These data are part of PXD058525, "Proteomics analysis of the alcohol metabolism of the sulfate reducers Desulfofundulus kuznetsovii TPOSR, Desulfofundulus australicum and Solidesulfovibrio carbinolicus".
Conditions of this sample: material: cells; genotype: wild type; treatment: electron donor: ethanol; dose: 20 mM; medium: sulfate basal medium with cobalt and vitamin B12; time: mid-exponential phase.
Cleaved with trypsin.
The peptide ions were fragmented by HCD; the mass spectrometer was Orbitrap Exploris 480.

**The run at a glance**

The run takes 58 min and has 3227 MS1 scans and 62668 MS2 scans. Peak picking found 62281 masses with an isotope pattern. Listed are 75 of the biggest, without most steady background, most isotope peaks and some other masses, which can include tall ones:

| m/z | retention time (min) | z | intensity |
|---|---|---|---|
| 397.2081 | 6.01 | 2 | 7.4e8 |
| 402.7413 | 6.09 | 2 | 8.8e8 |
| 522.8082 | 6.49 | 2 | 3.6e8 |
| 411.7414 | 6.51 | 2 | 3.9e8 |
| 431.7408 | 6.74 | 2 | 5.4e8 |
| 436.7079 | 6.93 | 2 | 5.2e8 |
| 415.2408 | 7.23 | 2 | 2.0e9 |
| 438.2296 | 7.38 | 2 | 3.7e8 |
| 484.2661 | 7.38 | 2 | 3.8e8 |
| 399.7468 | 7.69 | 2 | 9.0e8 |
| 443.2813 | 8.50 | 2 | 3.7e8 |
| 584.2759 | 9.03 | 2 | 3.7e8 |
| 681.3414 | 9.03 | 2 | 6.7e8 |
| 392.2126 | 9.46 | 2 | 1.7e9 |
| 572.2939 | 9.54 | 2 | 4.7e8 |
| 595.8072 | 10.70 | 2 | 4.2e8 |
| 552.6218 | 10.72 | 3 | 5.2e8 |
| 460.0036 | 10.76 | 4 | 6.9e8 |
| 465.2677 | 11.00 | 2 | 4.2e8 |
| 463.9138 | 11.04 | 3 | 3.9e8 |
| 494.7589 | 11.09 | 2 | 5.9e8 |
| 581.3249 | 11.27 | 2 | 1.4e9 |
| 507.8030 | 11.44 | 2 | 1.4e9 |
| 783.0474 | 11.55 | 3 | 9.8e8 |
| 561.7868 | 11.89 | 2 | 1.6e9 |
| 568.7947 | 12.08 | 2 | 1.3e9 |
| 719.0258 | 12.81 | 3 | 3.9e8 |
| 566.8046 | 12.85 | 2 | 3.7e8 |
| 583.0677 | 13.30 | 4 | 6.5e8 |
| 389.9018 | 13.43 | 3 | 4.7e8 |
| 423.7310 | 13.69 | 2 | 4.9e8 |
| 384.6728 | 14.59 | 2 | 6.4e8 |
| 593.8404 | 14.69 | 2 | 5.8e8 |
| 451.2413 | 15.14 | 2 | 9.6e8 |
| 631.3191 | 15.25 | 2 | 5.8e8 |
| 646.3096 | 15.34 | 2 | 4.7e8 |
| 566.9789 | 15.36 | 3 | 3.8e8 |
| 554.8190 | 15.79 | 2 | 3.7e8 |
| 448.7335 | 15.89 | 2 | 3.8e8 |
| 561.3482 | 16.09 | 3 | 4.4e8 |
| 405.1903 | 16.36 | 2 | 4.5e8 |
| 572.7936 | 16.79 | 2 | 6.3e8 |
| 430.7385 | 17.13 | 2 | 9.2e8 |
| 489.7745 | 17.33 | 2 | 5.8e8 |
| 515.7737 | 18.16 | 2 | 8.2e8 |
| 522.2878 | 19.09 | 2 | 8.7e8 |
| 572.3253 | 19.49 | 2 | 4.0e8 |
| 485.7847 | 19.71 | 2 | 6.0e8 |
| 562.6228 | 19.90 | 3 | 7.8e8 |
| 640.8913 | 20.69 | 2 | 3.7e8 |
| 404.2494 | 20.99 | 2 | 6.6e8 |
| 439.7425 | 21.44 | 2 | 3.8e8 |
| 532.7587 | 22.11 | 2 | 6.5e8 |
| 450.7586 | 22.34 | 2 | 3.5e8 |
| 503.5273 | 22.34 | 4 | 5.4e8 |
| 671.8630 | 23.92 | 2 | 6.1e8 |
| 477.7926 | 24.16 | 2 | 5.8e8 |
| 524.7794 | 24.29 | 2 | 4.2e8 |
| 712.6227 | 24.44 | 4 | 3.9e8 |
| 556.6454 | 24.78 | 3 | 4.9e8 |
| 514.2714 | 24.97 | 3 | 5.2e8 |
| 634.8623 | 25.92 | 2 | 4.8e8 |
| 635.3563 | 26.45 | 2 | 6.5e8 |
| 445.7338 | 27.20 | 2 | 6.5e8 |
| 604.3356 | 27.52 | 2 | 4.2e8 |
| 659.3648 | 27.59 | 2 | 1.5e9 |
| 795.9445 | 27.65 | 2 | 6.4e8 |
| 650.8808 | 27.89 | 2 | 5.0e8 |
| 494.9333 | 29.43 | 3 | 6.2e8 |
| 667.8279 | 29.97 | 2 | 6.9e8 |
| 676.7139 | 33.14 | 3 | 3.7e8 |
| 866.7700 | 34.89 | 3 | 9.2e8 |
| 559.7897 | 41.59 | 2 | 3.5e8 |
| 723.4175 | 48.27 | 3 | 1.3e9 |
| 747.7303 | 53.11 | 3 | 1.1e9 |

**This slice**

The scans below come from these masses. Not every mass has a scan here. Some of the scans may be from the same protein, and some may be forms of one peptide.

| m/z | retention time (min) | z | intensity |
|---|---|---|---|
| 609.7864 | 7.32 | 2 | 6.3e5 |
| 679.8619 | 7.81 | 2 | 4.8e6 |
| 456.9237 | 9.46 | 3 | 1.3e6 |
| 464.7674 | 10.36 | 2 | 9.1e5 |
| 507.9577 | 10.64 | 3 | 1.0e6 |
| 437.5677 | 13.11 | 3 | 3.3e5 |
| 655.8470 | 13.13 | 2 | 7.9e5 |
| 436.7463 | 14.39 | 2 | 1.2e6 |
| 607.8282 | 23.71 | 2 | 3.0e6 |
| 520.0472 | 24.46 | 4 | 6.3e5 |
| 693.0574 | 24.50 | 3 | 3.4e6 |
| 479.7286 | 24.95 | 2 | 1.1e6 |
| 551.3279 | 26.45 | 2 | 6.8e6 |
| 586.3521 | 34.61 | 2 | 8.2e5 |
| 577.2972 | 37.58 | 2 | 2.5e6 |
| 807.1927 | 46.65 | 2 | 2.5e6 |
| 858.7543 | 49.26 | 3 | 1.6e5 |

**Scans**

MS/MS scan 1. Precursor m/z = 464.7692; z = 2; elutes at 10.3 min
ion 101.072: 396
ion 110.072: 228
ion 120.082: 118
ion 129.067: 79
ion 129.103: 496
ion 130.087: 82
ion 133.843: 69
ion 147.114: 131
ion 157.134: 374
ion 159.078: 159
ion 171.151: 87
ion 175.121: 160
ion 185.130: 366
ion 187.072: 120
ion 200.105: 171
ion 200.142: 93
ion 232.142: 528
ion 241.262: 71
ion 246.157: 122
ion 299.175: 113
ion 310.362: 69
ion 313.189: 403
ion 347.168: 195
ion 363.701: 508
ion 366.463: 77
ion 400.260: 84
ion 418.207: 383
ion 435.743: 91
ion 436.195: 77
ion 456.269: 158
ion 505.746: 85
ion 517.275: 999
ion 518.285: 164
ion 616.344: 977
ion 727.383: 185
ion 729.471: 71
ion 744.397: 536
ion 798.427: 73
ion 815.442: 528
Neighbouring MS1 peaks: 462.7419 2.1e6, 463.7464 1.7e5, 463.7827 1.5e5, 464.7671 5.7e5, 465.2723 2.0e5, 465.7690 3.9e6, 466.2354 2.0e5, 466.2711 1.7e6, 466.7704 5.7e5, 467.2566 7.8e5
Potential peptides:
1. IAQVVADGR, firm, 99%
Source protein: Protoporphyrinogen oxidase (C3Y92_18930, A0A4P6I568, Solidesulfovibrio carbinolicus)
Peak identities:
| m/z | ion |
|---|---|
| 101.07 | Q immonium |
| 157.13 | a2 |
| 159.08 | int(AD-CO) |
| 175.12 | y1 |
| 185.13 | b2 |
| 187.07 | int(AD) |
| 200.11 | int(AQ) |
| 232.14 | y2 |
| 299.18 | int(AQV) |
| 313.19 | b3 |
| 347.17 | y3 |
| 363.70 | y7-H2O^2+ |
| 418.21 | y4 |
| 517.28 | y5 |
| 616.34 | y6 |
| 727.38 | y7-NH3 |
| 744.40 | y7 |
| 815.44 | y8 |

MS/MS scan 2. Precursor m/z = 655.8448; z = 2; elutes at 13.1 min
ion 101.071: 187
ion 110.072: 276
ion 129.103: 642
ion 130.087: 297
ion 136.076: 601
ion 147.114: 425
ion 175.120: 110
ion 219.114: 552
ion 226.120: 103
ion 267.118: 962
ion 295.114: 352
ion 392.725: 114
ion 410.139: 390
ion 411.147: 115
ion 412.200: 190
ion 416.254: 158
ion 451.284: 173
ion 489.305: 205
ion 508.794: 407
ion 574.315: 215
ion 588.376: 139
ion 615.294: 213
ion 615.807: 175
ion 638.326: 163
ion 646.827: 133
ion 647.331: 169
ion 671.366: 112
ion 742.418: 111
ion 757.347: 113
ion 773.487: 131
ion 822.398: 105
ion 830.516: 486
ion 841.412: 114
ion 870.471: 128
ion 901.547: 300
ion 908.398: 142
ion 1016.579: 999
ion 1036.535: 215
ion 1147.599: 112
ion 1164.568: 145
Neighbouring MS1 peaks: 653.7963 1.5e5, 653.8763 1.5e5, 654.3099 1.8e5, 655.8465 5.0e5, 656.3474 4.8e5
Potential peptides:
1. YMDAGGKVTLQK, firm, 99%
Source protein: Uncharacterized protein (C3Y92_00645, A0A4P6HGE7, Solidesulfovibrio carbinolicus)
Peak identities:
| m/z | ion |
|---|---|
| 101.07 | Q immonium |
| 129.10 | y1-H2O |
| 130.09 | y1-NH3 |
| 136.08 | Y immonium |
| 147.11 | y1 |
| 267.12 | a2 |
| 295.11 | b2 |
| 410.14 | b3 |
| 451.28 | y9^2+ |
| 489.31 | y4 |
| 508.79 | y10^2+ |
| 574.32 | y11^2+ |
| 588.38 | y5 |
| 646.83 | parent-H2O^2+ |
| 647.33 | parent-NH3^2+ |
| 773.49 | y7 |
| 822.40 | b8 |
| 830.52 | y8 |
| 901.55 | y9 |
| 1016.58 | y10 |
| 1036.54 | b10 |
| 1147.60 | y11 |
| 1164.57 | b11 |

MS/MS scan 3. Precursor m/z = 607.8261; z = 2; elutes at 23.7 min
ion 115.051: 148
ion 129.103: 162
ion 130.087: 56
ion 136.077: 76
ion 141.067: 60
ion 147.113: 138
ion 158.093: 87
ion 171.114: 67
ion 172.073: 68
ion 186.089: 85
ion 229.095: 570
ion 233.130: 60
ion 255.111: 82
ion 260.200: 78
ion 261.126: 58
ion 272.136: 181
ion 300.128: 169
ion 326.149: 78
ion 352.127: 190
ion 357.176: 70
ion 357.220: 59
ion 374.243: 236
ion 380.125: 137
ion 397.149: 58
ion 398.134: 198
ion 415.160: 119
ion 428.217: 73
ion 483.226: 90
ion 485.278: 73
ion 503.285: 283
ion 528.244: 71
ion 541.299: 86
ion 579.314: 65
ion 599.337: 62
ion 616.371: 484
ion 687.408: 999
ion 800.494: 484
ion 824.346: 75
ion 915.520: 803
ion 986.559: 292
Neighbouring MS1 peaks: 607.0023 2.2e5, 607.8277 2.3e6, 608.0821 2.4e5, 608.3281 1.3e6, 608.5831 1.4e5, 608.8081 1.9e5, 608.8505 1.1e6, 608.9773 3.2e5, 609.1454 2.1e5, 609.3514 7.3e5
Potential peptides:
1. GGNADLALENLK, firm, 99%
Source protein: Protoporphyrinogen oxidase (C3Y92_18930, A0A4P6I568, Solidesulfovibrio carbinolicus)
Peak identities:
| m/z | ion |
|---|---|
| 115.05 | b2 |
| 129.10 | y1-H2O |
| 130.09 | y1-NH3 |
| 147.11 | y1 |
| 158.09 | int(NA-CO) |
| 172.07 | int(GN) |
| 186.09 | int(NA) |
| 229.10 | b3 |
| 260.20 | y2 |
| 272.14 | a4 |
| 300.13 | b4 |
| 357.22 | y3-NH3 |
| 374.24 | y3 |
| 397.15 | b5-H2O |
| 398.13 | b5-NH3 |
| 415.16 | b5 |
| 428.22 | int(ALEN) |
| 485.28 | y4-H2O |
| 503.29 | y4 |
| 528.24 | b6 |
| 579.31 | y11^2+ |
| 599.34 | y5-NH3 |
| 616.37 | y5 |
| 687.41 | y6 |
| 800.49 | y7 |
| 915.52 | y8 |
| 986.56 | y9 |

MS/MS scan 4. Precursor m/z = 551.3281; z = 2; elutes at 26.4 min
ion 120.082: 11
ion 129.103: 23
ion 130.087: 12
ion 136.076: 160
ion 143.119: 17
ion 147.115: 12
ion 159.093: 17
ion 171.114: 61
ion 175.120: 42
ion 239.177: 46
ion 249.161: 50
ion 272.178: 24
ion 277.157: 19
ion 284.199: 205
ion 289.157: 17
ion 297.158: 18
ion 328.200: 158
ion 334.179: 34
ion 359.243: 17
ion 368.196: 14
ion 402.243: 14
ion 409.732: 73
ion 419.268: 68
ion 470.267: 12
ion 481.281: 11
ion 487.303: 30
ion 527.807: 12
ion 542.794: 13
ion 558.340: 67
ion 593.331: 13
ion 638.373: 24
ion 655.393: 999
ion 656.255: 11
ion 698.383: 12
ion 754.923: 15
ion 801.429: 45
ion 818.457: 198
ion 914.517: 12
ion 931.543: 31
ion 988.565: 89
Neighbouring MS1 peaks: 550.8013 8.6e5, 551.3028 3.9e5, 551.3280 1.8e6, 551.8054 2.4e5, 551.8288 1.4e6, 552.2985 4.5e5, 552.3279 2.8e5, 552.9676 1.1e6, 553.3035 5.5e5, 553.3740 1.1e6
Potential peptides:
1. LGLYPAQALR, firm, 99%
Source protein: Protoporphyrinogen oxidase (C3Y92_18930, A0A4P6I568, Solidesulfovibrio carbinolicus)
Peak identities:
| m/z | ion |
|---|---|
| 136.08 | Y immonium |
| 143.12 | a2 |
| 171.11 | b2 |
| 175.12 | y1 |
| 249.16 | int(LY-CO) |
| 277.16 | int(LY) |
| 284.20 | b3 |
| 297.16 | int(PAQ) |
| 328.20 | y6^2+ |
| 334.18 | int(GLY) |
| 359.24 | y3 |
| 368.20 | int(PAQA) |
| 409.73 | y7^2+ |
| 481.28 | int(PAQAL) |
| 487.30 | y4 |
| 558.34 | y5 |
| 638.37 | y6-NH3 |
| 655.39 | y6 |
| 801.43 | y7-NH3 |
| 818.46 | y7 |
| 914.52 | y8-NH3 |
| 931.54 | y8 |
| 988.57 | y9 |

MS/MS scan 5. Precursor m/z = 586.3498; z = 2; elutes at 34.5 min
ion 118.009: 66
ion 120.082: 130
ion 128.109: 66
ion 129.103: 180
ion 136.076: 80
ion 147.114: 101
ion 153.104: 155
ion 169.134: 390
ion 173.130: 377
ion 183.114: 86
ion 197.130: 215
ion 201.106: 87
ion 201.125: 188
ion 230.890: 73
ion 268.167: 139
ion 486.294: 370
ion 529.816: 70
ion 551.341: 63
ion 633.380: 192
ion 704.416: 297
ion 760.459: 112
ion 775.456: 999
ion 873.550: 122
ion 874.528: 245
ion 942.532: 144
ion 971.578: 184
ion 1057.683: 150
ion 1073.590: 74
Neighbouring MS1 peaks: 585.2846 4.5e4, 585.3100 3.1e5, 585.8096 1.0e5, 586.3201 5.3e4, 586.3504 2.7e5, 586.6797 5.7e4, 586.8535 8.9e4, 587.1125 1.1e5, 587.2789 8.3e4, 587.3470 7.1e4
Potential peptides:
1. ISPVAAMTLLR, firm, 99%
Source protein: Ribonuclease VapC (vapC, A0A4P6HHF3, Solidesulfovibrio carbinolicus)
Peak identities:
| m/z | ion |
|---|---|
| 169.13 | int(PV-CO) |
| 173.13 | a2 |
| 183.11 | b2-H2O |
| 197.13 | int(PV) |
| 201.13 | b2 |
| 268.17 | int(PVA) |
| 486.29 | y9^2+ |
| 633.38 | y5 |
| 704.42 | y6 |
| 775.46 | y7 |
| 874.53 | y8 |
| 971.58 | y9 |

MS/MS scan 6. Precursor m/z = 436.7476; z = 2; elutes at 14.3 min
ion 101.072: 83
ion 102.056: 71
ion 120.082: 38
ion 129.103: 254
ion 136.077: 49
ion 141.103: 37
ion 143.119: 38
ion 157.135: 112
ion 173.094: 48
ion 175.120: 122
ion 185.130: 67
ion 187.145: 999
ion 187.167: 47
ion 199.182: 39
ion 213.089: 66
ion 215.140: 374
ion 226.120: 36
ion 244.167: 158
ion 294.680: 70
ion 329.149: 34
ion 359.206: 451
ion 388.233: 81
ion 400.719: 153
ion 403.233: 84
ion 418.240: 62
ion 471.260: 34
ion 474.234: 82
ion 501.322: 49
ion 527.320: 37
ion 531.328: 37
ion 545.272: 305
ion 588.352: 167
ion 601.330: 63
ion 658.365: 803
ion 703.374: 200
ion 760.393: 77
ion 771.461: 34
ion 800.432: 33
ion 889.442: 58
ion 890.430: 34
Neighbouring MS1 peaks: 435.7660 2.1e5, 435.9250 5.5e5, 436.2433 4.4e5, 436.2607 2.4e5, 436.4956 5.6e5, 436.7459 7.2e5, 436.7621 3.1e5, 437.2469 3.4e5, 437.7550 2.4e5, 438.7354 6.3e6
Potential peptides:
1. TLLADPSR, firm, 99%
Source protein: Protoporphyrinogen oxidase (C3Y92_18930, A0A4P6I568, Solidesulfovibrio carbinolicus)
Peak identities:
| m/z | ion |
|---|---|
| 175.12 | y1 |
| 187.15 | a2 |
| 213.09 | int(DP) |
| 215.14 | b2 |
| 359.21 | y3 |
| 474.23 | y4 |
| 545.27 | y5 |
Probably mixed in: LAEQVKAIEGDGKVER (4+), giving b2 185.13, y3 403.23, y4 531.33, y5 588.35, y6 703.37, y8 889.44

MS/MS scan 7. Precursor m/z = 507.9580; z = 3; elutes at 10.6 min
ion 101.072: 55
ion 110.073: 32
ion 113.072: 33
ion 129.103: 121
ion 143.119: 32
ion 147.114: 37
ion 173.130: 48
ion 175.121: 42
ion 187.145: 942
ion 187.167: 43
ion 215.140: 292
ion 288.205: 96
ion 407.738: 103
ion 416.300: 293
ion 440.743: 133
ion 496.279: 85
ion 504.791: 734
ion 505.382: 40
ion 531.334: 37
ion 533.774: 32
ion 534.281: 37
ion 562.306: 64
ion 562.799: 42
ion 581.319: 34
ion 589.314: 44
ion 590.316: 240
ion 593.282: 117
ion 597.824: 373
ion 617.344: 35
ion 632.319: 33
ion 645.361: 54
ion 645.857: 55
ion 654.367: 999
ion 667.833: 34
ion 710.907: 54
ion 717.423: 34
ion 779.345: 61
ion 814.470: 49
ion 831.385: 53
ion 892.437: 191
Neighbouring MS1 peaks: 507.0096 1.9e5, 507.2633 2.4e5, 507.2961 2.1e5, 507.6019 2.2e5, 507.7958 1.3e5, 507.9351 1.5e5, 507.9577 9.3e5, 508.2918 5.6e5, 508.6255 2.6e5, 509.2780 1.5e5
Potential peptides:
1. TLLADPSRHDLRK, firm, 99%
Source protein: Protoporphyrinogen oxidase (C3Y92_18930, A0A4P6I568, Solidesulfovibrio carbinolicus)
Peak identities:
| m/z | ion |
|---|---|
| 110.07 | H immonium |
| 129.10 | y1-H2O |
| 147.11 | y1 |
| 187.15 | a2 |
| 215.14 | b2 |
| 416.30 | y3 |
| 504.79 | y8^2+ |
| 562.31 | y9^2+ |
| 589.31 | y10-NH3^2+ |
| 593.28 | int(PSRHD) |
| 597.82 | y10^2+ |
| 645.36 | y11-H2O^2+ |
| 645.86 | y11-NH3^2+ |
| 654.37 | y11^2+ |
| 710.91 | y12^2+ |

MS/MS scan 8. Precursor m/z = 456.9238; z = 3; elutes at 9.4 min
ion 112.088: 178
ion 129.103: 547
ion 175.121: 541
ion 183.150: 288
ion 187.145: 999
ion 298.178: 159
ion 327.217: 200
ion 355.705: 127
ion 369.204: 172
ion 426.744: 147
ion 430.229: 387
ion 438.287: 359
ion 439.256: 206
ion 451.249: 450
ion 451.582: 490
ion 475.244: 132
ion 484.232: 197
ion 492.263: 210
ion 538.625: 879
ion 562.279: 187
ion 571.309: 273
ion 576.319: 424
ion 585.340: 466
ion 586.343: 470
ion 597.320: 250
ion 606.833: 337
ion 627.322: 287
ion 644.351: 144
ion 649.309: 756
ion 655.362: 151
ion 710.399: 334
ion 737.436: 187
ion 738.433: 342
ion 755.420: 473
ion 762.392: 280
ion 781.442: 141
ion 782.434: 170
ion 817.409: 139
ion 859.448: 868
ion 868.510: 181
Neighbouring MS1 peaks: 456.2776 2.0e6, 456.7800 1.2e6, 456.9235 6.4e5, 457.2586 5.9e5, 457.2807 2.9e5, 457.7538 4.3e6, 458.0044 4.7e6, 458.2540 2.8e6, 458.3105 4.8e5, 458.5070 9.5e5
Potential peptides:
1. RAPLPGERPYGR, good, 90%
Source protein: Protoporphyrinogen oxidase (C3Y92_18930, A0A4P6I568, Solidesulfovibrio carbinolicus)
Peak identities:
| m/z | ion |
|---|---|
| 112.09 | R-NH3 immonium |
| 175.12 | y1 |
| 438.29 | b4 |
| 439.26 | b8^2+ |
| 451.25 | parent-NH3^3+ |
| 451.58 | parent-NH3^3+ 13C |
| 492.26 | y4 |
| 571.31 | y10^2+ |
| 606.83 | y11^2+ |
| 817.41 | y7-NH3 |
Probably mixed in: TLGRPQSTKPLSSYHR (4+), giving y3 475.24, y4 562.28, y5 649.31, y6 762.39, y7 859.45

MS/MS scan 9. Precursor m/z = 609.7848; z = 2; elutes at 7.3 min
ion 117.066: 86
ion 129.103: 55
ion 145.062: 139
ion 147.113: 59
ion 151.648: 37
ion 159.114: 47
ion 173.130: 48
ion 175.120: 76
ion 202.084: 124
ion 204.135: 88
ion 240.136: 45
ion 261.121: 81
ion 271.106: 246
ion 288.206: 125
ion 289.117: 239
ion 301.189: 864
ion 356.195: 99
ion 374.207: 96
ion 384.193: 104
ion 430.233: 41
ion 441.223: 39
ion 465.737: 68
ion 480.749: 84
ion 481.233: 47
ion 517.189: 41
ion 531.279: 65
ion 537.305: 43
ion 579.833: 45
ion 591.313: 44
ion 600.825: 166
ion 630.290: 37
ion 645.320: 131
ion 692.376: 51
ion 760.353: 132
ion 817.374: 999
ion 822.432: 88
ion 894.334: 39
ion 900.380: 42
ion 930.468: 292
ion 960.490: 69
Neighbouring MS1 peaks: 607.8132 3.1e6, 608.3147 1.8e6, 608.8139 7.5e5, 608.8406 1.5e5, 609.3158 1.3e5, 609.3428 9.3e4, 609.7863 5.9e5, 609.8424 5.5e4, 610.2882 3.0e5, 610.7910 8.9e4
Potential peptides: no confident match
A peptide near this m/z would explain some peaks: SGGSIGNNTEPGK (2+), giving b2 145.06, y1 147.11, b3 202.08, y2 204.14, y3 301.19, y4 430.23, y5 531.28, y6 645.32

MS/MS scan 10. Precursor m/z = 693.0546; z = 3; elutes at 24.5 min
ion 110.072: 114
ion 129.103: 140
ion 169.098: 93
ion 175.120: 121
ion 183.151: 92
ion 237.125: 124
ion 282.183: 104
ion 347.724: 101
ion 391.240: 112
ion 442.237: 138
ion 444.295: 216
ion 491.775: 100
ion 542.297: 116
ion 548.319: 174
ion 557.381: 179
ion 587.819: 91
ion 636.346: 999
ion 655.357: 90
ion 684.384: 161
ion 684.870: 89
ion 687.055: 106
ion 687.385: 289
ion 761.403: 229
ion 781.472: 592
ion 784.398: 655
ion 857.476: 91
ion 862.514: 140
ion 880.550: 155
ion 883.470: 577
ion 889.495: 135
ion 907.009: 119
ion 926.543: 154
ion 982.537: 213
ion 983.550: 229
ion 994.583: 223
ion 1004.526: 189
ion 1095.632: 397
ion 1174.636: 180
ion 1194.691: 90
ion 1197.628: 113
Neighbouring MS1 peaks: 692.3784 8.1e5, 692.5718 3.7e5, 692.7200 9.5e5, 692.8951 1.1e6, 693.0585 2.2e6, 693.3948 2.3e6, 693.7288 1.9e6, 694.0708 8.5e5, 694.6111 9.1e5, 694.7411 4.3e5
Potential peptides:
1. RIEAAGGEVVTNVSHIGLVR, good, 90%
Source protein: Protoporphyrinogen oxidase (C3Y92_18930, A0A4P6I568, Solidesulfovibrio carbinolicus)
Peak identities:
| m/z | ion |
|---|---|
| 110.07 | H immonium |
| 175.12 | y1 |
| 347.72 | y6^2+ |
| 391.24 | y7^2+ |
| 442.24 | b9^2+ |
| 444.30 | y4 |
| 491.78 | b10^2+ |
| 542.30 | b11^2+ |
| 548.32 | y10^2+ |
| 557.38 | y5 |
| 655.36 | b7 |
| 687.06 | parent-H2O^3+ |
| 687.39 | parent-NH3^3+ |
| 781.47 | y7 |
| 784.40 | b8 |
| 883.47 | b9 |
| 982.54 | b10 |
| 994.58 | y9 |
| 1095.63 | y10 |
| 1194.69 | y11 |
| 1197.63 | b12 |

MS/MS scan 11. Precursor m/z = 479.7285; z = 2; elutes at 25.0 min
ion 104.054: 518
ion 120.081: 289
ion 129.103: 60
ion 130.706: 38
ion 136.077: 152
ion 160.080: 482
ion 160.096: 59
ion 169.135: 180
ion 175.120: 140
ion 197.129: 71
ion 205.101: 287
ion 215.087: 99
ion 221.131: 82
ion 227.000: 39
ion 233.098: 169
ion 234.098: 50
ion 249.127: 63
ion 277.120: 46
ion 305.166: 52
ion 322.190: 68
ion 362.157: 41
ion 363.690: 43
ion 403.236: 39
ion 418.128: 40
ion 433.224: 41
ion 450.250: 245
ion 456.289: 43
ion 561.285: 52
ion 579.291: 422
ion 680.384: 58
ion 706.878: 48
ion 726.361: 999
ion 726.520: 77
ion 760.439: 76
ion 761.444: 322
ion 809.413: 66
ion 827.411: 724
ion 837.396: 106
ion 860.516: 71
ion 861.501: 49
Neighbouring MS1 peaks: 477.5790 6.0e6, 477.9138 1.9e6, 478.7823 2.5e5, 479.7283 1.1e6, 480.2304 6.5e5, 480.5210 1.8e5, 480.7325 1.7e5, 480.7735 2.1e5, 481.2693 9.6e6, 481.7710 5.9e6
Potential peptides:
1. MTFEQFR, firm, 99%
Source protein: Protoporphyrinogen oxidase (C3Y92_18930, A0A4P6I568, Solidesulfovibrio carbinolicus)
Peak identities:
| m/z | ion |
|---|---|
| 104.05 | M immonium |
| 120.08 | F immonium |
| 175.12 | y1 |
| 205.10 | a2 |
| 215.09 | b2-H2O |
| 221.13 | int(TF-CO) |
| 233.10 | b2 |
| 249.13 | int(TF) |
| 277.12 | int(FE) |
| 305.17 | y2-NH3 |
| 322.19 | y2 |
| 362.16 | b3-H2O |
| 433.22 | y3-NH3 |
| 450.25 | y3 |
| 561.29 | y4-H2O |
| 579.29 | y4 |
| 726.36 | y5 |
| 827.41 | y6 |

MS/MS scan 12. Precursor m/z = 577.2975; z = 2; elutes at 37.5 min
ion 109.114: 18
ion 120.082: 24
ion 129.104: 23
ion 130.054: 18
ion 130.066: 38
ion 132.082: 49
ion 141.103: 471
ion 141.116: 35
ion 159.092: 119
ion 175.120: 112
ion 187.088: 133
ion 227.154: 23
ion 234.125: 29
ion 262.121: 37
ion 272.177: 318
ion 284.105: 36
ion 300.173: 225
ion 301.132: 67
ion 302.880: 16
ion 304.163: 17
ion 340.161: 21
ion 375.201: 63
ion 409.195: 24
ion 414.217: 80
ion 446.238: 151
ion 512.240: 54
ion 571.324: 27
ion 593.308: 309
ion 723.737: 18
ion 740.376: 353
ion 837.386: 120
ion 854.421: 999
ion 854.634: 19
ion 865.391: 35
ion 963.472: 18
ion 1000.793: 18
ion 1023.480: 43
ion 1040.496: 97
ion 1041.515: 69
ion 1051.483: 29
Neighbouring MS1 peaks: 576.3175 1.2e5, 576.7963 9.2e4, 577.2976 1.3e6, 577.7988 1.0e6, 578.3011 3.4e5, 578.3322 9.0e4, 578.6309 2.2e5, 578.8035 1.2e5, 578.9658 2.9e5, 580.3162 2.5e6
Potential peptides:
1. LWNFFAAER, firm, 99%
Source protein: Protoporphyrinogen oxidase (C3Y92_18930, A0A4P6I568, Solidesulfovibrio carbinolicus)
Peak identities:
| m/z | ion |
|---|---|
| 120.08 | F immonium |
| 159.09 | W immonium |
| 175.12 | y1 |
| 234.13 | int(NF-CO) |
| 262.12 | int(NF) |
| 272.18 | a2 |
| 300.17 | b2 |
| 301.13 | int(WN) |
| 304.16 | y2 |
| 375.20 | y3 |
| 414.22 | b3 |
| 446.24 | y4 |
| 512.24 | y8-NH3^2+ |
| 593.31 | y5 |
| 740.38 | y6 |
| 837.39 | y7-NH3 |
| 854.42 | y7 |
| 1023.48 | y8-NH3 |
| 1040.50 | y8 |

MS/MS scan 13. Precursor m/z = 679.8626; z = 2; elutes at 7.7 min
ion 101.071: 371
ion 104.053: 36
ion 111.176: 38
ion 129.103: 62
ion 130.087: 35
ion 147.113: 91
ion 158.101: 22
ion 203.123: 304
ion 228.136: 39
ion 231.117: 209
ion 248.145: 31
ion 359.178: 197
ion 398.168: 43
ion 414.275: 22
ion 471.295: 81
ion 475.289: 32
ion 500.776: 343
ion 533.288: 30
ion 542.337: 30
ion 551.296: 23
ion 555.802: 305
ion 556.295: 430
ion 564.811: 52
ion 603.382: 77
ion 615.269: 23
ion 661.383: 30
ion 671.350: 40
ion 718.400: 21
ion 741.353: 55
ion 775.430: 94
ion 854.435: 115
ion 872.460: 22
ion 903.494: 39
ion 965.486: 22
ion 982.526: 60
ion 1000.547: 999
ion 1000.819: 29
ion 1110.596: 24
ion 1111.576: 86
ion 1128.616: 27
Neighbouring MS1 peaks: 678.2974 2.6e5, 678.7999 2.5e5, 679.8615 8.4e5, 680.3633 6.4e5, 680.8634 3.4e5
Potential peptides:
1. MVQPQGDKGSAIK, firm, 99%
Source protein: Uncharacterized protein (C3Y92_00645, A0A4P6HGE7, Solidesulfovibrio carbinolicus)
Peak identities:
| m/z | ion |
|---|---|
| 101.07 | Q immonium |
| 104.05 | M immonium |
| 129.10 | y1-H2O |
| 130.09 | y1-NH3 |
| 147.11 | y1 |
| 203.12 | a2 |
| 228.14 | int(VQ) |
| 231.12 | b2 |
| 359.18 | b3 |
| 398.17 | int(PQGD) |
| 475.29 | y5 |
| 500.78 | y10^2+ |
| 555.80 | y11-H2O^2+ |
| 556.30 | y11-NH3^2+ |
| 564.81 | y11^2+ |
| 603.38 | y6 |
| 671.35 | parent-NH3^2+ |
| 718.40 | y7 |
| 775.43 | y8 |
| 903.49 | y9 |
| 982.53 | y10-H2O |
| 1000.55 | y10 |
| 1110.60 | y11-H2O |
| 1111.58 | y11-NH3 |
| 1128.62 | y11 |

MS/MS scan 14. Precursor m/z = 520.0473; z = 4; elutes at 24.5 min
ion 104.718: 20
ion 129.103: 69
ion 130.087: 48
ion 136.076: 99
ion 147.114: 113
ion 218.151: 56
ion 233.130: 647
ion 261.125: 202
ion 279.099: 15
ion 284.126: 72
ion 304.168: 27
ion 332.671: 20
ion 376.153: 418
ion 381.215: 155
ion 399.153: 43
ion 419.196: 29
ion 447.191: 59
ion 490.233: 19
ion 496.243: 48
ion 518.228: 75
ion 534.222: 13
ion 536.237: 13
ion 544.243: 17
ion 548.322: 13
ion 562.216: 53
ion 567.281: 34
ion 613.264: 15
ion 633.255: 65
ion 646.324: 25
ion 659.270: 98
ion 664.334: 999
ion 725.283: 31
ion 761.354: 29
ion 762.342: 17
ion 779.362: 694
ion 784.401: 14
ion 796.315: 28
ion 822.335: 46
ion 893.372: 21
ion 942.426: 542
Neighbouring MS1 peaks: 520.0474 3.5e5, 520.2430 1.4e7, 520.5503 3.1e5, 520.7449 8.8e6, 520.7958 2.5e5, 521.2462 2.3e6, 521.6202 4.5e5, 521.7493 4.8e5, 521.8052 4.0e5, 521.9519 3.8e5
Potential peptides:
1. RIEAAGGEVVTNVSHIGLVR, tentative, 50%
Source protein: Protoporphyrinogen oxidase (C3Y92_18930, A0A4P6I568, Solidesulfovibrio carbinolicus), if the peptide is right
Peak identities:
| m/z | ion |
|---|---|
| 548.32 | y10^2+ |
| 784.40 | b8 |

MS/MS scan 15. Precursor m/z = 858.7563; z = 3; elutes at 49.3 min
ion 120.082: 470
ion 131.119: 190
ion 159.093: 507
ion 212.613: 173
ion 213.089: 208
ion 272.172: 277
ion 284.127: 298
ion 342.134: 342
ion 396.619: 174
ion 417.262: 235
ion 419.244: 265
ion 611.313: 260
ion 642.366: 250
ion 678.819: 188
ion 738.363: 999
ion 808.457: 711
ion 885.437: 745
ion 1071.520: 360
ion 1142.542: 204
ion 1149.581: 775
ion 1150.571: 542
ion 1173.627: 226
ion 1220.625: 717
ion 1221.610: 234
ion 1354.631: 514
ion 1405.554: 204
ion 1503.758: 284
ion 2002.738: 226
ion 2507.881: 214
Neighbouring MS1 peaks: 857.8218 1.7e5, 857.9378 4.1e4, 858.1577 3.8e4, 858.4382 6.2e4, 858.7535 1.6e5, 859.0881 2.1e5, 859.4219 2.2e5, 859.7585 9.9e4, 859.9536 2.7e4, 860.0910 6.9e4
Potential peptides:
1. FIRPFFPEDAPDAWFSTMFPR, firm, 99%
Source protein: Protoporphyrinogen oxidase (C3Y92_18930, A0A4P6I568, Solidesulfovibrio carbinolicus)
Peak identities:
| m/z | ion |
|---|---|
| 120.08 | F immonium |
| 159.09 | W immonium |
| 213.09 | int(PD) |
| 272.17 | y2 |
| 284.13 | int(DAP) |
| 342.13 | int(PED) |
| 417.26 | b3 |
| 419.24 | y3 |
| 738.36 | y6 |
| 808.46 | b6 |
| 885.44 | y7 |
| 1071.52 | y8 |
| 1142.54 | y9 |
| 1149.58 | b9 |
| 1220.63 | b10 |
| 1354.63 | y11 |
| 1503.76 | b13 |

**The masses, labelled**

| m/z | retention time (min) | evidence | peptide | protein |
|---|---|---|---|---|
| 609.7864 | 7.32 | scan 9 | not assigned | - |
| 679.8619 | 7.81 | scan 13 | MVQPQGDKGSAIK | Uncharacterized protein (A0A4P6HGE7) |
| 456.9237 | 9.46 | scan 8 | RAPLPGERPYGR | Protoporphyrinogen oxidase (A0A4P6I568) |
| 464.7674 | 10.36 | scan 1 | IAQVVADGR | Protoporphyrinogen oxidase (A0A4P6I568) |
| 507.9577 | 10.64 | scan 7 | TLLADPSRHDLRK | Protoporphyrinogen oxidase (A0A4P6I568) |
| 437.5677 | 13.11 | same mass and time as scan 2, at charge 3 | YMDAGGKVTLQK | Uncharacterized protein (A0A4P6HGE7) |
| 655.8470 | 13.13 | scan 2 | YMDAGGKVTLQK | Uncharacterized protein (A0A4P6HGE7) |
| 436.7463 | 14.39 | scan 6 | TLLADPSR | Protoporphyrinogen oxidase (A0A4P6I568) |
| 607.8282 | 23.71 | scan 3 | GGNADLALENLK | Protoporphyrinogen oxidase (A0A4P6I568) |
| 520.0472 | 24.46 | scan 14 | RIEAAGGEVVTNVSHIGLVR (uncertain) | Protoporphyrinogen oxidase (A0A4P6I568), if the peptide is right |
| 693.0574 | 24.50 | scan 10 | RIEAAGGEVVTNVSHIGLVR | Protoporphyrinogen oxidase (A0A4P6I568) |
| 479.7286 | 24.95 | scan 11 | MTFEQFR | Protoporphyrinogen oxidase (A0A4P6I568) |
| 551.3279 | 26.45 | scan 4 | LGLYPAQALR | Protoporphyrinogen oxidase (A0A4P6I568) |
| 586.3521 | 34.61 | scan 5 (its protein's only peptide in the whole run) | ISPVAAMTLLR | vapC (rests on one peptide) |
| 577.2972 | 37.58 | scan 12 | LWNFFAAER | Protoporphyrinogen oxidase (A0A4P6I568) |
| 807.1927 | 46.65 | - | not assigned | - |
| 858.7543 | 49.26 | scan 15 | FIRPFFPEDAPDAWFSTMFPR | Protoporphyrinogen oxidase (A0A4P6I568) |

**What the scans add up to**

- Scans 1, 3, 4, 6, 7, 8, 10, 11, 12 and 15: 10 peptides of Protoporphyrinogen oxidase (C3Y92_18930, A0A4P6I568, Solidesulfovibrio carbinolicus). These scans cover residues 221-240, 245-253, 362-371, 483-491, 527-545, 629-640, 687-707 and 771-783 of its 795 residues. Scan 14 may belong here too.
- Scans 2 and 13: 2 peptides of Uncharacterized protein (C3Y92_00645, A0A4P6HGE7, Solidesulfovibrio carbinolicus). These scans cover residues 56-67 and 149-161 of its 167 residues.